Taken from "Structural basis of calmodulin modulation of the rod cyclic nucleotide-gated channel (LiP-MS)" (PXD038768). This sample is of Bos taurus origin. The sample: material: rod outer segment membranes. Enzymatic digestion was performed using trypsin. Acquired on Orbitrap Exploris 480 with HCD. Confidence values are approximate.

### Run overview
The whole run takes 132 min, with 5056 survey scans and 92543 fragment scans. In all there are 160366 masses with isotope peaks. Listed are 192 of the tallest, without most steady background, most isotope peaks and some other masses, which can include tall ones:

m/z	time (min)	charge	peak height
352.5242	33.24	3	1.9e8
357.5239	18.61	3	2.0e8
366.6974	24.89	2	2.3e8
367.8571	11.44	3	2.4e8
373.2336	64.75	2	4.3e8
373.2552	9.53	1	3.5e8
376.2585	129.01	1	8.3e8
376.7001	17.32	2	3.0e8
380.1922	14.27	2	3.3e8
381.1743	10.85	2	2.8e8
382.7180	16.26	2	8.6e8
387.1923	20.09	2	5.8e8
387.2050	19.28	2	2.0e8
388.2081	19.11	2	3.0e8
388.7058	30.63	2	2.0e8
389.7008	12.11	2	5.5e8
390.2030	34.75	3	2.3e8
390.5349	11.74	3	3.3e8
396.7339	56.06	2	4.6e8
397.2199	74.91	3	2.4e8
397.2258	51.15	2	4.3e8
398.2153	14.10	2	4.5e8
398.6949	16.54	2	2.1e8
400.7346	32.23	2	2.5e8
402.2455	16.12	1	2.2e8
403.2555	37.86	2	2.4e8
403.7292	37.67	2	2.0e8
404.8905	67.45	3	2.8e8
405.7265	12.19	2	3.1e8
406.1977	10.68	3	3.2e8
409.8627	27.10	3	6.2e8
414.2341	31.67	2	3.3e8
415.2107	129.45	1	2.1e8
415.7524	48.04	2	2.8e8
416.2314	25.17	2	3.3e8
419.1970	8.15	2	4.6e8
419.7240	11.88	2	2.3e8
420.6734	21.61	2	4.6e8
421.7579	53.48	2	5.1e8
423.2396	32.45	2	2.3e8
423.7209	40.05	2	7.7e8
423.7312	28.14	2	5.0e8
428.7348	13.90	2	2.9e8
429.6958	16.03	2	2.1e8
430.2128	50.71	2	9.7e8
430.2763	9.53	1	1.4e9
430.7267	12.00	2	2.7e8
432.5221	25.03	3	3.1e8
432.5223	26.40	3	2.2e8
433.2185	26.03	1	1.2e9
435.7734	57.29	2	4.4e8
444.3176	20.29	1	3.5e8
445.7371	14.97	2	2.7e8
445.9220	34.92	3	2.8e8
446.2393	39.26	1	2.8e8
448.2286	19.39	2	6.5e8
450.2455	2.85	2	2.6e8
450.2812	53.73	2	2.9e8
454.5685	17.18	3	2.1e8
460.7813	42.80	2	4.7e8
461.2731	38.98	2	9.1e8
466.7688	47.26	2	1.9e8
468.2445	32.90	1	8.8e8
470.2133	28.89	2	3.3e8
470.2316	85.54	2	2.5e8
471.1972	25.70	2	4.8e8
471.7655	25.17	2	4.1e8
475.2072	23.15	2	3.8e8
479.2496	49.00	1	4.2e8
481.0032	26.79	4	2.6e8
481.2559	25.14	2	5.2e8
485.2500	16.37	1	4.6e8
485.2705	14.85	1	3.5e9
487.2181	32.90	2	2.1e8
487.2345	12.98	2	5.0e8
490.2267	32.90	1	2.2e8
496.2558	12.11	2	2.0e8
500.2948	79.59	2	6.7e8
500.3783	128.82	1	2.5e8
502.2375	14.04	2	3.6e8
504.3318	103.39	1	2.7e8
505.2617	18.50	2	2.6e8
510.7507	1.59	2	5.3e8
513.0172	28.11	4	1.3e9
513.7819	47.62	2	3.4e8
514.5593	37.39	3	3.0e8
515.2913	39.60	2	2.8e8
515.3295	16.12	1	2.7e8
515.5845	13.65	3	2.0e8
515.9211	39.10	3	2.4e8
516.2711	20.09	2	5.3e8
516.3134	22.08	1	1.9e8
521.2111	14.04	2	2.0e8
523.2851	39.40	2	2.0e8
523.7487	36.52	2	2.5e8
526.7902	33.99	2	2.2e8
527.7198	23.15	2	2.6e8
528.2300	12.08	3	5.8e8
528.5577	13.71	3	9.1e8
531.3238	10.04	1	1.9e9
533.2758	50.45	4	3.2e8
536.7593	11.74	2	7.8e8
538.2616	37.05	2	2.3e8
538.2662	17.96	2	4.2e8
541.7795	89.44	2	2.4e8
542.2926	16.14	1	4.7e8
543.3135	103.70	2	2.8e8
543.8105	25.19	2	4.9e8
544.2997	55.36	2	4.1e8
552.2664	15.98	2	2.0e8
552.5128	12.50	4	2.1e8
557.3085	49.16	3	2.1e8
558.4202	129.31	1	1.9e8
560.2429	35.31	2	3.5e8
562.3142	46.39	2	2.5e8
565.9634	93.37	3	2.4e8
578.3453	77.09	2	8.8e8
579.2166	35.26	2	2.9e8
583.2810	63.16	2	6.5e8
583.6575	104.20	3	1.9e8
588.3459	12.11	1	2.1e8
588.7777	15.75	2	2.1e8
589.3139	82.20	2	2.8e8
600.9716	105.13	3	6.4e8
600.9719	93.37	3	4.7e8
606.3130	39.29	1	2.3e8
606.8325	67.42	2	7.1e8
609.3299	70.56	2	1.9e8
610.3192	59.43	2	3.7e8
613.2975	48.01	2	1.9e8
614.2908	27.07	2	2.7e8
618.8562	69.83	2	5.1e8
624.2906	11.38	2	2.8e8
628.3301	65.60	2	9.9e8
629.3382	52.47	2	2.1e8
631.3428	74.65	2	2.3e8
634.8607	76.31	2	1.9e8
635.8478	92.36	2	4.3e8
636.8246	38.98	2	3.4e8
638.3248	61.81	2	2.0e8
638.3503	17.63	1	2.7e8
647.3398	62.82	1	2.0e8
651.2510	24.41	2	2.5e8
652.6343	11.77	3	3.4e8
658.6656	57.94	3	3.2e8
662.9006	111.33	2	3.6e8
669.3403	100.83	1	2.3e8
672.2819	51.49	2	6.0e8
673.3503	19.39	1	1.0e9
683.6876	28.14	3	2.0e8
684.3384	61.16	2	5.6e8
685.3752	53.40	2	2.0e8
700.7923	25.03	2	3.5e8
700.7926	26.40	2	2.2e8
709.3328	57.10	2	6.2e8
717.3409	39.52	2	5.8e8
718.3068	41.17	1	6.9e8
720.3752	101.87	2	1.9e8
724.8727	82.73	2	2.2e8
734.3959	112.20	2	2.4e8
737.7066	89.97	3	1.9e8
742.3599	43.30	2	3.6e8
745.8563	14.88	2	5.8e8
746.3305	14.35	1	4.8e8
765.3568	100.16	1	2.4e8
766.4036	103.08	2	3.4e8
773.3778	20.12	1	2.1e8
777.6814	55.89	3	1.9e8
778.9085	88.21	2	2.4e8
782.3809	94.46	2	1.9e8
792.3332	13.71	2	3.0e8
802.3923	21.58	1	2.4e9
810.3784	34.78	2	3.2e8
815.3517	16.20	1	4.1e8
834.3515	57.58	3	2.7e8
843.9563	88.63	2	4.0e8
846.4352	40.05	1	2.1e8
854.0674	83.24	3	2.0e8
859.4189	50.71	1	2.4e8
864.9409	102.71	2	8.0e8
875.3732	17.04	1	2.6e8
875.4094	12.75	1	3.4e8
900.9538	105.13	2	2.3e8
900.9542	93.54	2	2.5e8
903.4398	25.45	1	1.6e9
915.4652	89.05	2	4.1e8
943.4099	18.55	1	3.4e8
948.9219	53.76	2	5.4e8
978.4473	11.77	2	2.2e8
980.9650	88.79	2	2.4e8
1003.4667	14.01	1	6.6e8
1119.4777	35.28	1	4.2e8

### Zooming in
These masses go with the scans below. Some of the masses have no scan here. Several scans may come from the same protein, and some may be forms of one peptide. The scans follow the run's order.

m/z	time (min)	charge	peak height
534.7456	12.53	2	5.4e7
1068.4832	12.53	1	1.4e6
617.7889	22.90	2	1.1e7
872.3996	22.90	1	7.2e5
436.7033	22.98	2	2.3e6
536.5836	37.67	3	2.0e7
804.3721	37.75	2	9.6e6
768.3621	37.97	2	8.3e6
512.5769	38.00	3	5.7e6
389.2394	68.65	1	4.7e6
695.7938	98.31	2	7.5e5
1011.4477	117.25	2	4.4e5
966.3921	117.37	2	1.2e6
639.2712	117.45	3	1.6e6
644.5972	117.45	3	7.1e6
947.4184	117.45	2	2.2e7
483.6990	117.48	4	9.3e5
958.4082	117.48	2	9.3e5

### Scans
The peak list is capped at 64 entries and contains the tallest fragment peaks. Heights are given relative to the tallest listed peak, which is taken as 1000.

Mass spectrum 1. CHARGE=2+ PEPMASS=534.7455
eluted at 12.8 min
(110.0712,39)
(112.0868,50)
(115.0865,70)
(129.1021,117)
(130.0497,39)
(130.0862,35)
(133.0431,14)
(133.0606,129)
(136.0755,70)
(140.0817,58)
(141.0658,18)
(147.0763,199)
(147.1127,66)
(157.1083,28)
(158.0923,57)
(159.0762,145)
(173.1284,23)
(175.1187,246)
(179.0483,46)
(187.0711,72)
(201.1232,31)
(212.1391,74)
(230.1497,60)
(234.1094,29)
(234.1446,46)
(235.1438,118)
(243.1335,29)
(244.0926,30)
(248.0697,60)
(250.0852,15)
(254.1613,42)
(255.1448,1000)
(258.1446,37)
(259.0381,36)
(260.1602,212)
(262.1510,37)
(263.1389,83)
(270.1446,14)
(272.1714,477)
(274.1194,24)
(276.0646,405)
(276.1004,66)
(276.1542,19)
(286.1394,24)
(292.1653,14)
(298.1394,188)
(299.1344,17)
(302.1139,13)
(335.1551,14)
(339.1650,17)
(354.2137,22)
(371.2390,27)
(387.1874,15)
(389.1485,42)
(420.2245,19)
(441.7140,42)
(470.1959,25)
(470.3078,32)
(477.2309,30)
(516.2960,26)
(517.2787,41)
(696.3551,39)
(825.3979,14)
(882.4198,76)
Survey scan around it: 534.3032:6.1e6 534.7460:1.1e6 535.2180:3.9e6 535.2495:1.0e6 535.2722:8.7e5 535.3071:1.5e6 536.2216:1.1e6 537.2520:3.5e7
Top candidate: DAGEYKEEK
P(correct): 0.90
Alternatives: none
Ion assignments: 159.0762 (a2), 129.1021 (y1-18), 882.4198 (y7), 187.0711 (b2), 136.0755 (immonium Y), 147.1127 (y1), 441.7140 (y7^2), 696.3551 (y5), 258.1446 (y2-18), 130.0862 (y1-17), 477.2309 (y8^2), 244.0926 (b3), 276.1542 (y2), 387.1874 (y3-18), 825.3979 (y6)

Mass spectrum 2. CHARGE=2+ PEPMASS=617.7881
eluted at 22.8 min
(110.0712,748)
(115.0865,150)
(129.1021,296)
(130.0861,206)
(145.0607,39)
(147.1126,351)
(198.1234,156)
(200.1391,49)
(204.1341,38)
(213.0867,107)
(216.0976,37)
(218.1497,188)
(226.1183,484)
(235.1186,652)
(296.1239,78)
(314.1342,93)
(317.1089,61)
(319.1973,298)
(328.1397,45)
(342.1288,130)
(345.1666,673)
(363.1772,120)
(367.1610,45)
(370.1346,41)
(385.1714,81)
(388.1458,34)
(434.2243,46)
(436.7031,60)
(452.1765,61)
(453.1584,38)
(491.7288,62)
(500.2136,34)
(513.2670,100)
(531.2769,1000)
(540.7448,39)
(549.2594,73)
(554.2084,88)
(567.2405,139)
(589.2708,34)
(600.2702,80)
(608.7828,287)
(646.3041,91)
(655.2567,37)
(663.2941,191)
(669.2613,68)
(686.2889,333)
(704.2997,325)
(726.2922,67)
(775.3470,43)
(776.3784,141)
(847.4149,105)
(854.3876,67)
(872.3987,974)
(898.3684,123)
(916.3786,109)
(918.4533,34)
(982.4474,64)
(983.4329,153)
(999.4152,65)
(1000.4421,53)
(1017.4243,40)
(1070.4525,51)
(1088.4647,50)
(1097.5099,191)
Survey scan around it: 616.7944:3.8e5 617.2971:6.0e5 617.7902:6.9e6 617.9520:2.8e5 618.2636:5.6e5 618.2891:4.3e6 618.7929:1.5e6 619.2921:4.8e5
Top candidate: HPQPEDPDTAK
P(correct): 0.99
Alternatives: none
Ion assignments: 531.2769 (y5), 872.3987 (y8), 110.0712 (immonium H), 345.1666 (b3-18), 235.1186 (b2), 226.1183 (internal-PQ), 147.1126 (y1), 686.2889 (b6-18), 704.2997 (b6), 319.1973 (y3), 129.1021 (y1-18), 608.7828 (precursor-18^2), 130.0861 (y1-17), 1097.5099 (y10), 218.1497 (y2), 198.1234 (internal-PQ-28), 983.4329 (y9-17), 567.2405 (internal-PQPED), 342.1288 (internal-PED), 898.3684 (b8-18), 363.1772 (b3), 916.3786 (b8), 213.0867 (internal-DP), 513.2670 (y5-18), 314.1342 (internal-PDT), 646.3041 (y6), 554.2084 (internal-PEDPD), 385.1714 (internal-PDTA), 296.1239 (internal-PDT-18), 549.2594 (y10^2), 854.3876 (y8-18), 999.4152 (b9-18), 982.4474 (y9-18), 491.7288 (y9-18^2), 436.7031 (y8^2), 1070.4525 (b10-18), 1088.4647 (b10), 200.1391 (y2-18), 434.2243 (y4), 775.3470 (y7), 1017.4243 (b9), 540.7448 (y10-17^2), 655.2567 (internal-PEDPDT), 500.2136 (b9-18^2), 589.2708 (b5)

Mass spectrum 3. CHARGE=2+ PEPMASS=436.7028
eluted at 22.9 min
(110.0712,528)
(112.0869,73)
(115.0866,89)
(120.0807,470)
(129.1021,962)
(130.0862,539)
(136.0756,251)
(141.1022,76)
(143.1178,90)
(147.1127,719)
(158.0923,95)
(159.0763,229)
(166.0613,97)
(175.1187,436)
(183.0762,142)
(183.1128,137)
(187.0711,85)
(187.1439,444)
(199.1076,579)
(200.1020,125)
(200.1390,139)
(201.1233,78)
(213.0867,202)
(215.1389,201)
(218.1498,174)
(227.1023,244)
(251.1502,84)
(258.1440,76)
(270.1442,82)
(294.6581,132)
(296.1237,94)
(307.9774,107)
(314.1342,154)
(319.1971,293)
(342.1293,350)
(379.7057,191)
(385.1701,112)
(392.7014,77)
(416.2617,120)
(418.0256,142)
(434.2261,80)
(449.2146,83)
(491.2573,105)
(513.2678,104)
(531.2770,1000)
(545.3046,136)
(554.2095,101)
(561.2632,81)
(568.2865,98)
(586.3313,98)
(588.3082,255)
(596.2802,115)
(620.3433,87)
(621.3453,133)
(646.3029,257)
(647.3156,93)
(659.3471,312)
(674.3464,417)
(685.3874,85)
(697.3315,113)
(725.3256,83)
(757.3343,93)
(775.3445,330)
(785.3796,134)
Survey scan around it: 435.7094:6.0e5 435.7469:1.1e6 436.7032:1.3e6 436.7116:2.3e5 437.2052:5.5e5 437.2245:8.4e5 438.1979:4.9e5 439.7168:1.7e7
Against scan 2, this peptide measures about 362.17 Da lighter. Recurring here: scan 2's y1, y2, y3, y4, y5, y6 and y7. Shifted by that mass: that scan's b5 to 227.1023 (b2 here), b6 to 342.1293 (b3 here), b8 to 554.2095 (b5 here).
Top candidate: PEDPDTAK
P(correct): 0.99
Alternatives: none
Ion assignments: 531.2770 (y5), 129.1021 (y1-18), 147.1127 (y1), 199.1076 (a2), 130.0862 (y1-17), 342.1293 (b3), 775.3445 (y7), 319.1971 (y3), 646.3029 (y6), 227.1023 (b2), 218.1498 (y2), 314.1342 (a3), 200.1390 (y2-18), 385.1701 (internal-PDTA), 513.2678 (y5-18), 554.2095 (b5), 757.3343 (y7-18), 434.2261 (y4), 201.1233 (y2-17)

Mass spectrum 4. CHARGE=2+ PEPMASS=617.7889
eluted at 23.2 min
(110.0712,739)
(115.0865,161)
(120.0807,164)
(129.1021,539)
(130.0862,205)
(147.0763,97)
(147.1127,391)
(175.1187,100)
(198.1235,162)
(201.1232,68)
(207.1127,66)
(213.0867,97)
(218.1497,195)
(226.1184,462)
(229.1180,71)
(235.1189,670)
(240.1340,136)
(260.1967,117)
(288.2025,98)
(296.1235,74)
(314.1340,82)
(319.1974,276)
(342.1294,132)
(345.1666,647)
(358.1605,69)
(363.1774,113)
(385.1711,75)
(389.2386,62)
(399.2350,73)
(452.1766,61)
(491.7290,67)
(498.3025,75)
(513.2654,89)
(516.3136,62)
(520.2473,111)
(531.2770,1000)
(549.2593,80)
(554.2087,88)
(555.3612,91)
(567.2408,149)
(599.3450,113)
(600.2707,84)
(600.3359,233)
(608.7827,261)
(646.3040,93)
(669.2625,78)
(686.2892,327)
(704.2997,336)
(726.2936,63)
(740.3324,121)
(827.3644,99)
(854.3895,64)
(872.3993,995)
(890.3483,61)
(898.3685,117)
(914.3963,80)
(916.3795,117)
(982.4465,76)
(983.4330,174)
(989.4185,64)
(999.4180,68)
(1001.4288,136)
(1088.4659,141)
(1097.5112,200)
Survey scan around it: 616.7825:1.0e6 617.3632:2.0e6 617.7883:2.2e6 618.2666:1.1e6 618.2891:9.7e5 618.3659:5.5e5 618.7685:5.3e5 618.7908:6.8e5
The same precursor as scan 2 and at about the same time. Shared peaks include scan 2's y1, y2, y3, y5, y6, y8, y10 and y10^2.
Top candidate: HPQPEDPDTAK
P(correct): 0.99
Alternatives: none
Ion assignments: 531.2770 (y5), 872.3993 (y8), 110.0712 (immonium H), 235.1189 (b2), 345.1666 (b3-18), 129.1021 (y1-18), 226.1184 (internal-PQ), 147.1127 (y1), 704.2997 (b6), 686.2892 (b6-18), 319.1974 (y3), 608.7827 (precursor-18^2), 130.0862 (y1-17), 1097.5112 (y10), 218.1497 (y2), 983.4330 (y9-17), 198.1235 (internal-PQ-28), 567.2408 (internal-PQPED), 1088.4659 (b10), 342.1294 (internal-PED), 898.3685 (b8-18), 916.3795 (b8), 363.1774 (b3), 213.0867 (internal-DP), 646.3040 (y6), 513.2654 (y5-18), 554.2087 (internal-PEDPD), 314.1340 (internal-PDT), 549.2593 (y10^2), 982.4465 (y9-18), 385.1711 (internal-PDTA), 296.1235 (internal-PDT-18), 201.1232 (y2-17), 999.4180 (b9-18), 491.7290 (y9-18^2), 854.3895 (y8-18)

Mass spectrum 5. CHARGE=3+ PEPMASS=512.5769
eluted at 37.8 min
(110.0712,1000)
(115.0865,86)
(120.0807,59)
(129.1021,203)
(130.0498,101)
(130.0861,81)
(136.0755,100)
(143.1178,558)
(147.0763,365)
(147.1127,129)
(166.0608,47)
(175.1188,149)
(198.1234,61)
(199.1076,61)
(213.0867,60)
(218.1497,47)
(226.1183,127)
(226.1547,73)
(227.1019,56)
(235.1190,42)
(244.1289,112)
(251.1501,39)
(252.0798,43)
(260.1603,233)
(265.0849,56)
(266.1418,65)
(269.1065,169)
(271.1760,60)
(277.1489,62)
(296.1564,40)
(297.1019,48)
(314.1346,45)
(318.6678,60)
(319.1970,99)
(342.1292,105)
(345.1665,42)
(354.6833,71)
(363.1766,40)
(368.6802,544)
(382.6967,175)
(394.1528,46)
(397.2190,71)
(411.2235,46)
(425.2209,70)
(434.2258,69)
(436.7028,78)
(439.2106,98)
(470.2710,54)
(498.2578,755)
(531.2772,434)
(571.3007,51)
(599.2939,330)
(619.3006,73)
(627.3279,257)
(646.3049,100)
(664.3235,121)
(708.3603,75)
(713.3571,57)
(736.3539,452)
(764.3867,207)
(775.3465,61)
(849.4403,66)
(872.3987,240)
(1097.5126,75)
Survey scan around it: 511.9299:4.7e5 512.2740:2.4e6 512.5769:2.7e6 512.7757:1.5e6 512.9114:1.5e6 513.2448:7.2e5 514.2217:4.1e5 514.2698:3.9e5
Top candidate: LMH(+57.02)PQPEDPDTAK
P(correct): 0.40
Alternatives: (+57.02)-LMHPQPEDPDTAK (0.30)
Ion assignments for the leading candidate: 110.0712 (immonium H), 531.2772 (y5), 872.3987 (y8), 129.1021 (y1-18), 147.1127 (y1), 664.3235 (b5), 342.1292 (internal-PED), 646.3049 (y6), 319.1970 (y3), 439.2106 (b3), 130.0861 (y1-17), 436.7028 (y8^2), 1097.5126 (y10), 434.2258 (y4), 266.1418 (y5^2), 775.3465 (y7), 218.1497 (y2), 314.1346 (internal-PDT)

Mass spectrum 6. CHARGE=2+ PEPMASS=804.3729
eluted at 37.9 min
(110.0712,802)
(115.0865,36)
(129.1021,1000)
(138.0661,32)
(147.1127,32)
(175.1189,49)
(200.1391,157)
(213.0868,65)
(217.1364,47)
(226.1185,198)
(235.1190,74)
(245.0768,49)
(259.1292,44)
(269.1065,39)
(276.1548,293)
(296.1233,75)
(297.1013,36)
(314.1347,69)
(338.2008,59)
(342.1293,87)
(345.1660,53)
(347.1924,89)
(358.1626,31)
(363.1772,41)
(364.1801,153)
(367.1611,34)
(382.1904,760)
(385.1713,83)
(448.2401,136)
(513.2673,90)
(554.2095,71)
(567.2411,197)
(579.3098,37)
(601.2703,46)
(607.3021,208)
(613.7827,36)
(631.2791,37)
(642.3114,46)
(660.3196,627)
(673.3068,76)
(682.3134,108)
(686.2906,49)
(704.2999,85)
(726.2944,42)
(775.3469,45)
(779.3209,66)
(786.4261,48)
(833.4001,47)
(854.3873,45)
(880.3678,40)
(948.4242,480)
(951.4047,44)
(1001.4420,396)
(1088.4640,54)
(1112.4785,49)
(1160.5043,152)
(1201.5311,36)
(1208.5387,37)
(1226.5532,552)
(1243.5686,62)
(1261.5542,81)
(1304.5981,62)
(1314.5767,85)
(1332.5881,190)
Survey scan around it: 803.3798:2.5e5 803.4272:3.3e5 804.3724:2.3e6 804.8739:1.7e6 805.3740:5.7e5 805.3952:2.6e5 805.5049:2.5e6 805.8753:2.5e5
Top candidate: LMHPQPEDPDTAKE
P(correct): 0.99
Alternatives: none
Ion assignments: 110.0712 (immonium H), 382.1904 (b3), 660.3196 (y6), 1226.5532 (y11), 948.4242 (b8), 1001.4420 (y9), 276.1548 (y2), 607.3021 (b5), 226.1185 (internal-PQ), 567.2411 (internal-PQPED), 1332.5881 (b12), 200.1391 (internal-AK), 364.1801 (b3-18), 1160.5043 (b10), 448.2401 (y4), 682.3134 (y12^2), 513.2673 (internal-PDTAK), 347.1924 (y3), 342.1293 (internal-PED), 1314.5767 (b12-18), 385.1713 (internal-PDTA), 1261.5542 (b11), 673.3068 (y12-18^2), 296.1233 (internal-PDT-18), 235.1190 (internal-HP), 554.2095 (internal-PEDPD), 314.1347 (internal-PDT), 213.0868 (internal-DP), 1304.5981 (a12), 1112.4785 (y10-17), 245.0768 (internal-ED), 217.1364 (a2), 833.4001 (b7), 642.3114 (y6-18), 775.3469 (y7), 259.1292 (y2-17), 363.1772 (internal-HPQ), 269.1065 (internal-MH), 631.2791 (b11^2), 1208.5387 (y11-18), 579.3098 (a5), 613.7827 (y11^2)

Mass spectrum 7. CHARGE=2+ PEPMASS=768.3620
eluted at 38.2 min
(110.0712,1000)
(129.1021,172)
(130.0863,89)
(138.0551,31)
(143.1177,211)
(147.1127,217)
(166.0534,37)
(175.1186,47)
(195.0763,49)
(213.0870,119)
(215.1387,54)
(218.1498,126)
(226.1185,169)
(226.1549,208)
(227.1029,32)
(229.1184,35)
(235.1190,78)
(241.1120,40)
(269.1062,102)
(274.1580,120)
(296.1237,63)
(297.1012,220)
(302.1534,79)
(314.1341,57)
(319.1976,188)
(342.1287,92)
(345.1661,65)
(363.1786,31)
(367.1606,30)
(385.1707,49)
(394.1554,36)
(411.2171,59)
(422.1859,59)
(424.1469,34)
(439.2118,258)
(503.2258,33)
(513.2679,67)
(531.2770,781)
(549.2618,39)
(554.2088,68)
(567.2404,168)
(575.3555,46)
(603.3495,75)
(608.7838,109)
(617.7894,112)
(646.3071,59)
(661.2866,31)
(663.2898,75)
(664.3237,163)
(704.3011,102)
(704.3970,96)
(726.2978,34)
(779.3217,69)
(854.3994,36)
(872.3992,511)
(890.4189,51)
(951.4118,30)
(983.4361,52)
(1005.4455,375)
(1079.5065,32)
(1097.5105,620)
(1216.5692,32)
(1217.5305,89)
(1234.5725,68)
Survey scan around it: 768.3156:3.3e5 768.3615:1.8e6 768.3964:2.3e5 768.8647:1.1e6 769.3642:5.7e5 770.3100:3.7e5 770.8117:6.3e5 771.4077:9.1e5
Relative to scan 4, the neutral mass is about 301.15 Da heavier. Recurring here: scan 4's y1, y2, y3, y5, y6, y8, y10 and y10^2. Moved by the same mass: that scan's b3 to 664.3237 (b5 here), b6 to 1005.4455 (b8 here), b8 to 1217.5305 (b10 here).
Top candidate: (+57.02)-LMHPQPEDPDTAK
P(correct): 0.55
Alternatives: LM(+57.02)HPQPEDPDTAK (0.20)
Ion assignments for the leading candidate: 110.0712 (immonium H), 531.2770 (y5), 1097.5105 (y10), 872.3992 (y8), 1005.4455 (b8), 439.2118 (b3), 147.1127 (y1), 143.1177 (a1), 319.1976 (y3), 129.1021 (y1-18), 226.1185 (internal-PQ), 567.2404 (internal-PQPED), 664.3237 (b5), 218.1498 (y2), 274.1580 (a2), 213.0870 (internal-DP), 617.7894 (y11^2), 608.7838 (y11-18^2), 269.1062 (internal-MH), 342.1287 (internal-PED), 130.0863 (y1-17), 1217.5305 (b10), 302.1534 (b2), 235.1190 (internal-HP), 1234.5725 (y11), 554.2088 (internal-PEDPD), 513.2679 (y5-18), 296.1237 (internal-PDT-18), 646.3071 (y6), 411.2171 (a3), 314.1341 (internal-PDT), 983.4361 (y9-17), 890.4189 (b7), 385.1707 (internal-PDTA), 241.1120 (internal-MH-28), 549.2618 (y10^2), 503.2258 (b8^2), 1079.5065 (y10-18), 1216.5692 (y11-18), 227.1029 (internal-PE), 363.1786 (internal-HPQ)

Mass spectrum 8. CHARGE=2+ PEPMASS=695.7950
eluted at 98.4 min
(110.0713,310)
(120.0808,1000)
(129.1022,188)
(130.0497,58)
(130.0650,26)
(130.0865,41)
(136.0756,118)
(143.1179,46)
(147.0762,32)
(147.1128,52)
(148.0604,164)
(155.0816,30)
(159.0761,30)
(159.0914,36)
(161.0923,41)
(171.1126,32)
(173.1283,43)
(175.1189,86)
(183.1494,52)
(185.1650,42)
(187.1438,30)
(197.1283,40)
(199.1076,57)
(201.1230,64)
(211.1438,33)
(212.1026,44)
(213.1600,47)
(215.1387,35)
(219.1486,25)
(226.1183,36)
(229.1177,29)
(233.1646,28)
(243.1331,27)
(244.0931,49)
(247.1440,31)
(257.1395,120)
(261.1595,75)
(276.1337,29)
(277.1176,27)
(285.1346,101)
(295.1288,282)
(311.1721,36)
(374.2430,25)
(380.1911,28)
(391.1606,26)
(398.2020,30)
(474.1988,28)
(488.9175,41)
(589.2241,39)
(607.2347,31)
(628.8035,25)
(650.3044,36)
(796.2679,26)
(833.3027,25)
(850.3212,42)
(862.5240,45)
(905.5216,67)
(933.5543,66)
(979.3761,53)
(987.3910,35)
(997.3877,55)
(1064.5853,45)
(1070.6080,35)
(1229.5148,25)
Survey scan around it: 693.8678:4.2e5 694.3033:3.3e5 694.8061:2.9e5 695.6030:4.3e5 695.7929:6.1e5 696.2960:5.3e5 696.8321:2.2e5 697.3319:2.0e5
Top candidate: ESFQDENFVFE
P(correct): 0.99
Alternatives: none
Ion assignments: 120.0808 (immonium F), 295.1288 (y2), 148.0604 (y1), 130.0497 (y1-18), 997.3877 (b8), 979.3761 (b8-18), 244.0931 (internal-QD), 850.3212 (b7), 589.2241 (b5-18), 247.1440 (internal-FV), 607.2347 (b5), 276.1337 (internal-FQ), 474.1988 (b4-18), 277.1176 (y2-18), 391.1606 (internal-FQD), 219.1486 (internal-FV-28), 833.3027 (b7-17)

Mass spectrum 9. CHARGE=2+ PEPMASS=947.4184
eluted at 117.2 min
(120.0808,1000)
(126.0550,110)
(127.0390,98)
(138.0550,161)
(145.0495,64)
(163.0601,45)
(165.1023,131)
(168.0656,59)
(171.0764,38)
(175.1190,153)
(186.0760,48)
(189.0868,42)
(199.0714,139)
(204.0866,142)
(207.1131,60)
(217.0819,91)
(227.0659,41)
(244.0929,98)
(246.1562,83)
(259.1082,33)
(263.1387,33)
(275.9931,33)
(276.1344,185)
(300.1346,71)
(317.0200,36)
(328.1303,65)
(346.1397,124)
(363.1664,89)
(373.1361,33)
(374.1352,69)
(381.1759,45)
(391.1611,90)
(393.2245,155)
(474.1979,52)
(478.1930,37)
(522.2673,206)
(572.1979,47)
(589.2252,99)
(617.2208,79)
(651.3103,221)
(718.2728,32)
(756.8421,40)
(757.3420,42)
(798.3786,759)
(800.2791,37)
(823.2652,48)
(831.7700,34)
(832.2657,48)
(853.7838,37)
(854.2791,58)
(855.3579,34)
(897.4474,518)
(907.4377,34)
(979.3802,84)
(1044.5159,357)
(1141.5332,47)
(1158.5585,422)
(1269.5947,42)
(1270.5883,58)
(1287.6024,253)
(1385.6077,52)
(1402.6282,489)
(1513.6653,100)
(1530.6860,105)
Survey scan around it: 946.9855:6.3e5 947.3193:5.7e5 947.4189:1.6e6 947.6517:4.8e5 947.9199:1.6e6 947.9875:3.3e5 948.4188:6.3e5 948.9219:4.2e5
Top candidate: ESFQDENFVFEEFAR
P(correct): 0.99
Alternatives: none
Ion assignments: 120.0808 (immonium F), 798.3786 (y6), 897.4474 (y7), 1402.6282 (y11), 1158.5585 (y9), 1044.5159 (y8), 1287.6024 (y10), 651.3103 (y5), 522.2673 (y4), 276.1344 (internal-FQ), 393.2245 (y3), 175.1190 (y1), 199.0714 (b2-18), 346.1397 (b3-18), 1530.6860 (y12), 1513.6653 (y12-17), 589.2252 (b5-18), 244.0929 (internal-QD), 217.0819 (b2), 391.1611 (internal-FQD), 363.1664 (internal-SFQ), 979.3802 (b8-18), 246.1562 (y2), 1270.5883 (y10-18 M+1), 474.1979 (b4-18), 1385.6077 (y11-17), 1141.5332 (y9-17), 1269.5947 (y10-18), 189.0868 (a2), 757.3420 (y12-18^2 M+1), 756.8421 (y12-18^2), 478.1930 (internal-SFQD), 373.1361 (internal-QDE), 718.2728 (b6-18)

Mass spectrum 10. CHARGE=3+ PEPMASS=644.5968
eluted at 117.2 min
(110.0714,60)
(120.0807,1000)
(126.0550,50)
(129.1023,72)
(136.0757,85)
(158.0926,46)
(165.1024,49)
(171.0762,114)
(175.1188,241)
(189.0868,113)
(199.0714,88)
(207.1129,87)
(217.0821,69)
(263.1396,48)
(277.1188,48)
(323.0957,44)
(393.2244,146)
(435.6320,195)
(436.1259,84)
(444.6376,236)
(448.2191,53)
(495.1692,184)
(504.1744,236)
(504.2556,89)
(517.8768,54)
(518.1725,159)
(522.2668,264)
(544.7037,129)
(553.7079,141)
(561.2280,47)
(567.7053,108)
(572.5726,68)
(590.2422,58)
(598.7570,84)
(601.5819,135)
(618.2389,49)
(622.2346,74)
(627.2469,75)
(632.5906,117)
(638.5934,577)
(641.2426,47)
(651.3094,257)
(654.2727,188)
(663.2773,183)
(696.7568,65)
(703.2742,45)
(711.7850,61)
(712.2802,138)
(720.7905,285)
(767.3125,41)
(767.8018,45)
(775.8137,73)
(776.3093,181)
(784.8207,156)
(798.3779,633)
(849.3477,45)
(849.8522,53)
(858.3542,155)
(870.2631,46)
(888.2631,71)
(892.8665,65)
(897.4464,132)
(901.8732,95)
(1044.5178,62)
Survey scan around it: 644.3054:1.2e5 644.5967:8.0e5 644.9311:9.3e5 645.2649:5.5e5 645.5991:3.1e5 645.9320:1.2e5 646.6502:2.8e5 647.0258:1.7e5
Against scan 9, the neutral mass is about 37.95 Da heavier. Shared peaks include scan 9's b2, y1, y3, y4, y5, y6, y7 and y8.
Top candidate: ESFQDENFVFEEFAR, carrying a calcium ion in place of two protons (+37.947 Da) at an undetermined site
P(correct): 0.90
Alternatives: none
Ion assignments: 120.0807 (immonium F), 798.3779 (y6), 638.5934 (precursor-18^3), 720.7905 (y11^2), 522.2668 (y4), 651.3094 (y5), 175.1188 (y1), 654.2727 (y10-18^2), 663.2773 (y10^2), 776.3093 (y12-17^2), 784.8207 (y12^2), 858.3542 (y13^2), 393.2244 (y3), 712.2802 (y11-17^2), 601.5819 (y14^3), 897.4464 (y7), 189.0868 (a2), 901.8732 (y14^2), 504.2556 (y4-18), 199.0714 (b2-18), 775.8137 (y12-18^2), 888.2631 (b7), 217.0821 (b2), 572.5726 (y13^3), 892.8665 (y14-18^2), 1044.5178 (y8), 711.7850 (y11-18^2), 849.8522 (y13-18^2 M+1), 277.1188 (internal-FE), 870.2631 (b7-18), 158.0926 (y1-17), 849.3477 (y13-18^2)

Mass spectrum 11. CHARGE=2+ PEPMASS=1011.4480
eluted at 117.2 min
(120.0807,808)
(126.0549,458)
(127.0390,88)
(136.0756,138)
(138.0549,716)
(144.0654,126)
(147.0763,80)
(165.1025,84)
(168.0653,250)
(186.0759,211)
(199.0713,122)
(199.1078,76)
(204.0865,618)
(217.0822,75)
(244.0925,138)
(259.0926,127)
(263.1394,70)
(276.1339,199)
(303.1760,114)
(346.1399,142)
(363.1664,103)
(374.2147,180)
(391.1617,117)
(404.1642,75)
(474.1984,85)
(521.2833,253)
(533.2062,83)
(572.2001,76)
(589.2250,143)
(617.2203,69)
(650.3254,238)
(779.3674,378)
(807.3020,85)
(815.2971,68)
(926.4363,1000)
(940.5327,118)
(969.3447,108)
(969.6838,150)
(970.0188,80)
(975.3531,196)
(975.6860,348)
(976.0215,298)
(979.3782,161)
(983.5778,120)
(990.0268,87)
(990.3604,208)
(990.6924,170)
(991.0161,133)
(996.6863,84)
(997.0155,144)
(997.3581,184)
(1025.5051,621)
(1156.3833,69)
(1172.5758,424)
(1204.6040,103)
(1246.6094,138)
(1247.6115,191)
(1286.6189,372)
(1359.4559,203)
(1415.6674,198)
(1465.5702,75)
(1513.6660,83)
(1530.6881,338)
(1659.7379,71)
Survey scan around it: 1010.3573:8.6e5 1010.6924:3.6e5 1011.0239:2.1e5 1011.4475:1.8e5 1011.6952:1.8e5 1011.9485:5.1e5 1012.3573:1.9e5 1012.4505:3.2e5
Against scan 9, this peptide measures about 128.06 Da heavier. The peaks in common include scan 9's b2. Shifted by that mass: that scan's y1 to 303.1760 (y2 here), y2 to 374.2147 (y3 here), y3 to 521.2833 (y4 here), y4 to 650.3254 (y5 here), y5 to 779.3674 (y6 here).
Top candidate: ESFQDENFVFEEFARQ
P(correct): 0.99
Alternatives: none
Ion assignments: 926.4363 (y7), 120.0807 (immonium F), 1025.5051 (y8), 1172.5758 (y9), 779.3674 (y6), 1286.6189 (y10), 1530.6881 (y12), 521.2833 (y4), 650.3254 (y5), 276.1339 (internal-FQ), 1415.6674 (y11), 374.2147 (y3), 979.3782 (b8-18), 589.2250 (b5-18), 346.1399 (b3-18), 244.0925 (internal-QD), 259.0926 (internal-EE), 199.0713 (b2-18), 391.1617 (internal-FQD), 303.1760 (y2), 363.1664 (internal-SFQ), 474.1984 (b4-18), 1513.6660 (y12-17), 147.0763 (y1), 217.0822 (b2)

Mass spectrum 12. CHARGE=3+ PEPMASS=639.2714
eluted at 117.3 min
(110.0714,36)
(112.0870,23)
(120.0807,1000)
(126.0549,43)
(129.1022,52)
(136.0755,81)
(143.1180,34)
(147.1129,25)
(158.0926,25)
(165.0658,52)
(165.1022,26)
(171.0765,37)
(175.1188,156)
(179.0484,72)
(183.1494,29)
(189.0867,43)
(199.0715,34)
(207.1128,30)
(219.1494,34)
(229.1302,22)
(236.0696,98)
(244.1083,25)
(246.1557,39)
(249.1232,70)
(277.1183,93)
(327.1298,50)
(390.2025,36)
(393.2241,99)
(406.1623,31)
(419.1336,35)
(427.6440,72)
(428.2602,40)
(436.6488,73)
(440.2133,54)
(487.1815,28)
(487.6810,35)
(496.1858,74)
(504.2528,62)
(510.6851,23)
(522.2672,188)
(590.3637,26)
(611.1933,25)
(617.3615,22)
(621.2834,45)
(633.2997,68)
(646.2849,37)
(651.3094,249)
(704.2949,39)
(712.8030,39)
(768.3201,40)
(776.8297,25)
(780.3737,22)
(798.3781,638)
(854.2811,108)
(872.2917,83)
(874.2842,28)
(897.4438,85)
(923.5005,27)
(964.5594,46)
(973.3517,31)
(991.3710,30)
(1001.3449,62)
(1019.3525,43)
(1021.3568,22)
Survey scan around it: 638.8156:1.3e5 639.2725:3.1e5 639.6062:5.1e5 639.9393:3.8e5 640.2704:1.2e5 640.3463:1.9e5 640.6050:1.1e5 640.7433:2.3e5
Against scan 9, the neutral mass is about 21.97 Da heavier. Shared peaks include that scan's y1, y2, y3, y4, y5, y6 and y7.
Top candidate: ESFQDENFVFEEFAR with a sodium ion in place of a proton (+21.982 Da) (unlocalised)
P(correct): 0.90
Alternatives: none
Ion assignments: 120.0807 (immonium F), 798.3781 (y6), 651.3094 (y5), 522.2672 (y4), 175.1188 (y1), 393.2241 (y3), 277.1183 (internal-FE), 897.4438 (y7), 249.1232 (internal-FE-28), 633.2997 (y5-18), 504.2528 (y4-18), 189.0867 (a2), 768.3201 (y12-17^2), 712.8030 (y11^2), 246.1557 (y2), 704.2949 (y11-17^2), 199.0715 (b2-18), 406.1623 (internal-FEE), 776.8297 (y12^2), 158.0926 (y1-17), 112.0870 (immonium R-17), 780.3737 (y6-18), 229.1302 (y2-17)

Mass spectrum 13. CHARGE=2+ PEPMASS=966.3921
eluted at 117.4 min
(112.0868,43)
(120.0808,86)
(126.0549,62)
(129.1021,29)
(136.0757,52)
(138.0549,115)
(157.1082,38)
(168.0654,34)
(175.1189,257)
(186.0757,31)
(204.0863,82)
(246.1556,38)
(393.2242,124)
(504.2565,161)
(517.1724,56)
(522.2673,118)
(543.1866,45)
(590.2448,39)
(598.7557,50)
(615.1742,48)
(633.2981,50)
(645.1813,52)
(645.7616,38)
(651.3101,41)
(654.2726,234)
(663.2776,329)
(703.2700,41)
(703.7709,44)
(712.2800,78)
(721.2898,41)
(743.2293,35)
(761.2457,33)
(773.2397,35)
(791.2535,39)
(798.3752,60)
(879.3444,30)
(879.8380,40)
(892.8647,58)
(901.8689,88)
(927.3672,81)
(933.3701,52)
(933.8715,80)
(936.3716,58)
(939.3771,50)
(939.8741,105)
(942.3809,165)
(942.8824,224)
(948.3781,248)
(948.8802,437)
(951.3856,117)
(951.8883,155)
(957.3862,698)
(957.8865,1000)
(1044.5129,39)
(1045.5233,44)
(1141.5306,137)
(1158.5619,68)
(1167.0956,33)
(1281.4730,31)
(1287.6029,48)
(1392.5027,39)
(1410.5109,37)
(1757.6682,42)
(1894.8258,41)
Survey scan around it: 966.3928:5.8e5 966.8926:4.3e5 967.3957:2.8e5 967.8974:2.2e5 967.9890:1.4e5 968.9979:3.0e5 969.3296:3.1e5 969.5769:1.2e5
The same neutral mass as scan 10, in a different charge state and at about the same time. A modification may sit on another residue here, which would move the fragments between the two sites. Shared peaks include that scan's y1, y3, y4, y5, y6 and y8.
Top candidate: ESFQDENFVFEEFAR with a calcium ion in place of two protons (+37.947 Da); the site is not settled
P(correct): 0.90
Alternatives: none
Ion assignments: 957.8865 (precursor-17^2), 957.3862 (precursor-18^2), 175.1189 (y1), 504.2565 (y4-18), 1141.5306 (y9-17), 393.2242 (y3), 522.2673 (y4), 120.0808 (immonium F), 1158.5619 (y9), 798.3752 (y6), 645.1813 (b5), 633.2981 (y5-18), 1287.6029 (y10), 1045.5233 (y8 M+1), 112.0868 (immonium R-17), 1757.6682 (b14), 651.3101 (y5), 1044.5129 (y8), 1392.5027 (b11-18), 157.1082 (y1-18), 246.1556 (y2), 1410.5109 (b11), 1281.4730 (b10)

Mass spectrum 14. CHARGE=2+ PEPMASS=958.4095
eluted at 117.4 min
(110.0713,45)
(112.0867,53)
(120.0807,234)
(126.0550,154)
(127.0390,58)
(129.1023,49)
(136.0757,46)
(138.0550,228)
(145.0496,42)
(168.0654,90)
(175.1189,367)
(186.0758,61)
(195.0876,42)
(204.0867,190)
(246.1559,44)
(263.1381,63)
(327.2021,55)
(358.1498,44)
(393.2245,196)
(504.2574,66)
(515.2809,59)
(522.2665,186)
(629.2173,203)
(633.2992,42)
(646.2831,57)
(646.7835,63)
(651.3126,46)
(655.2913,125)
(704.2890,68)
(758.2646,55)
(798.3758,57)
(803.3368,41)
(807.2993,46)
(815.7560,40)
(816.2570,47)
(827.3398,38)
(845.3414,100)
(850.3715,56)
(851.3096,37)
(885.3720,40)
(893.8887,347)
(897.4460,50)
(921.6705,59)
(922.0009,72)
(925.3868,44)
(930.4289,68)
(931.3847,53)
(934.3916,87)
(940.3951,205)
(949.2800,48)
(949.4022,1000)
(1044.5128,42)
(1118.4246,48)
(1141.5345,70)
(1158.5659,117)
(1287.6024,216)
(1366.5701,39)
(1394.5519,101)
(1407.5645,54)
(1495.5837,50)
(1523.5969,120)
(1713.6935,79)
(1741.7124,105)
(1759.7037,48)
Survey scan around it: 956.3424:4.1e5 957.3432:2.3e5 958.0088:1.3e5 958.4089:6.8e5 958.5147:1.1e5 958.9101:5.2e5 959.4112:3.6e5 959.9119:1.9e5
Top candidate: no peptide assigned

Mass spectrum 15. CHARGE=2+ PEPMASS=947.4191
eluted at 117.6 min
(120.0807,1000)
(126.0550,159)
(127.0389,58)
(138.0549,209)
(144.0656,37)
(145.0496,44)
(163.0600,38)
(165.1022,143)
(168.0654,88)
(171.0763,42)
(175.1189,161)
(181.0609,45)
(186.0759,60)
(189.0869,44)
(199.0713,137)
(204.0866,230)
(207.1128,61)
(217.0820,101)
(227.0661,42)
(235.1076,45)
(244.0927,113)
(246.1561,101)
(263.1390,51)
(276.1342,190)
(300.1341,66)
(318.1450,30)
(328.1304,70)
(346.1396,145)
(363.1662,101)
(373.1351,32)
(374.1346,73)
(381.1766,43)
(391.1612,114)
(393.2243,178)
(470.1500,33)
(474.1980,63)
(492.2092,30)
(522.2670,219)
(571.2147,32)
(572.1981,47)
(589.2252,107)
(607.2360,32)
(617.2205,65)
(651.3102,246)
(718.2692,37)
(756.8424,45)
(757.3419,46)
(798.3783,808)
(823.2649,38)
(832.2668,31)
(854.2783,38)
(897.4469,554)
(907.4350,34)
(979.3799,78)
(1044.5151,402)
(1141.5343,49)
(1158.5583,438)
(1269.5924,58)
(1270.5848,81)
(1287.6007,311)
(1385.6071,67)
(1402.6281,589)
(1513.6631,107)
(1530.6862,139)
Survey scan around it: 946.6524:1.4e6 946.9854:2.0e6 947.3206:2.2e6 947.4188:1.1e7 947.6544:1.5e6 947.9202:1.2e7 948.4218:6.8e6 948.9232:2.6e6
The same precursor as scan 9 and at about the same time. Recurring here: that scan's y5, y6, y7, y8, y9, y10, y11 and y12.
Top candidate: ESFQDENFVFEEFAR
P(correct): 0.99
Alternatives: none
Ion assignments: 120.0807 (immonium F), 798.3783 (y6), 1402.6281 (y11), 897.4469 (y7), 1158.5583 (y9), 1044.5151 (y8), 1287.6007 (y10), 651.3102 (y5), 522.2670 (y4), 276.1342 (internal-FQ), 393.2243 (y3), 175.1189 (y1), 346.1396 (b3-18), 1530.6862 (y12), 199.0713 (b2-18), 391.1612 (internal-FQD), 244.0927 (internal-QD), 1513.6631 (y12-17), 589.2252 (b5-18), 363.1662 (internal-SFQ), 217.0820 (b2), 246.1561 (y2), 1270.5848 (y10-17), 979.3799 (b8-18), 1385.6071 (y11-17), 474.1980 (b4-18), 207.1128 (internal-SF-28), 1269.5924 (y10-18), 1141.5343 (y9-17), 757.3419 (y12-18^2 M+1), 235.1076 (internal-SF), 756.8424 (y12-18^2), 189.0869 (a2), 718.2692 (b6-18), 373.1351 (internal-QDE), 607.2360 (b5), 492.2092 (b4)

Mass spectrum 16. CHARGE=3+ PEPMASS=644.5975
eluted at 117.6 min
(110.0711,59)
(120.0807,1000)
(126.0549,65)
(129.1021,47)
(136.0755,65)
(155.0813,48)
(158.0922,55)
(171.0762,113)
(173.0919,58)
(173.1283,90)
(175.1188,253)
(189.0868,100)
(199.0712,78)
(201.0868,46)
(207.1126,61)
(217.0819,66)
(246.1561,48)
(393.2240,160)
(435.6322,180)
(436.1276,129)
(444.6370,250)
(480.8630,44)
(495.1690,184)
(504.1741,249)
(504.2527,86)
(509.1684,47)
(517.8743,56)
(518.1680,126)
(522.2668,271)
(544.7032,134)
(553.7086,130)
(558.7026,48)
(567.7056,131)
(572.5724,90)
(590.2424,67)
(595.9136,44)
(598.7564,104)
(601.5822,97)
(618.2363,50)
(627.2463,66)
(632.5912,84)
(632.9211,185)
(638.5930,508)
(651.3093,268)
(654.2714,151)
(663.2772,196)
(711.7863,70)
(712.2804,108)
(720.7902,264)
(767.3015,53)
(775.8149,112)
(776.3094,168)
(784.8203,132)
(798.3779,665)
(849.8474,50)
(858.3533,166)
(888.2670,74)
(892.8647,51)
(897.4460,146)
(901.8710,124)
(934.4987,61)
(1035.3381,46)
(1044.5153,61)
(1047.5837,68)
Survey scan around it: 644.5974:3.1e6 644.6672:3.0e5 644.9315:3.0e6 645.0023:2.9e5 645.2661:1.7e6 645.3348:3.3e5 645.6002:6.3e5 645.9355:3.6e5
Same neutral mass as scan 13, in a different charge state and at about the same time. A modification may sit on another residue here, which would move the fragments between the two sites. The peaks in common include that scan's y1, y2, y3, y4, y5, y6 and y8.
Top candidate: ESFQDENFVFEEFAR with a calcium ion in place of two protons (+37.947 Da); the site is not settled
P(correct): 0.90
Alternatives: none
Ion assignments: 120.0807 (immonium F), 798.3779 (y6), 638.5930 (precursor-18^3), 522.2668 (y4), 651.3093 (y5), 720.7902 (y11^2), 175.1188 (y1), 663.2772 (y10^2), 776.3094 (y12-17^2), 858.3533 (y13^2), 393.2240 (y3), 654.2714 (y10-18^2), 897.4460 (y7), 784.8203 (y12^2), 901.8710 (y14^2), 775.8149 (y12-18^2), 712.2804 (y11-17^2), 189.0868 (a2), 601.5822 (y14^3), 572.5724 (y13^3), 504.2527 (y4-18), 199.0712 (b2-18), 888.2670 (b7), 711.7863 (y11-18^2), 217.0819 (b2), 1044.5153 (y8), 158.0922 (y1-17), 892.8647 (y14-18^2), 849.8474 (y13-17^2), 246.1561 (y2), 1035.3381 (b8)

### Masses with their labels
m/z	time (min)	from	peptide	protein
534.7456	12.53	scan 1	DAGEYKEEK	SAG
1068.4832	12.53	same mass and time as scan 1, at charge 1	DAGEYKEEK	SAG
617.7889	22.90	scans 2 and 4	HPQPEDPDTAK	SAG
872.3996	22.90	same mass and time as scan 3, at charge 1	PEDPDTAK	SAG
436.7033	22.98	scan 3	PEDPDTAK	SAG
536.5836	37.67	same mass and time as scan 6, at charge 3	LMHPQPEDPDTAKE	SAG
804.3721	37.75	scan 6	LMHPQPEDPDTAKE	SAG
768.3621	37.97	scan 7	(+57.02)-LMHPQPEDPDTAK (uncertain)	SAG, if the peptide is right
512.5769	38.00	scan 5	LMH(+57.02)PQPEDPDTAK (only a guess)	SAG, if the peptide is right
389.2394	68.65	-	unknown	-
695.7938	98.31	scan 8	ESFQDENFVFE	SAG
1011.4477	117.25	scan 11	ESFQDENFVFEEFARQ	SAG
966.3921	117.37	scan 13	ESFQDENFVFEEFAR, carrying a calcium ion in place of two protons (+37.947 Da) at an undetermined site	SAG
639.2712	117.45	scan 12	ESFQDENFVFEEFAR with a sodium ion in place of a proton (+21.982 Da) (unlocalised)	SAG
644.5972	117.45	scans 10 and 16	ESFQDENFVFEEFAR, carrying a calcium ion in place of two protons (+37.947 Da) at an undetermined site	SAG
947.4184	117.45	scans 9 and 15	ESFQDENFVFEEFAR	SAG
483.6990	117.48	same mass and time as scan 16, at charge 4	ESFQDENFVFEEFAR, carrying a calcium ion in place of two protons (+37.947 Da) at an undetermined site	SAG
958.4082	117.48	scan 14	unknown	-

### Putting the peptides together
- Scans 1, 2, 3, 4, 6, 8, 9, 10, 11, 12, 13, 15 and 16: 7 peptides of S-arrestin (SAG, P08168). These scans cover residues 355-383 and 387-395 of its 404 residues. Scans 5 and 7 may belong here too.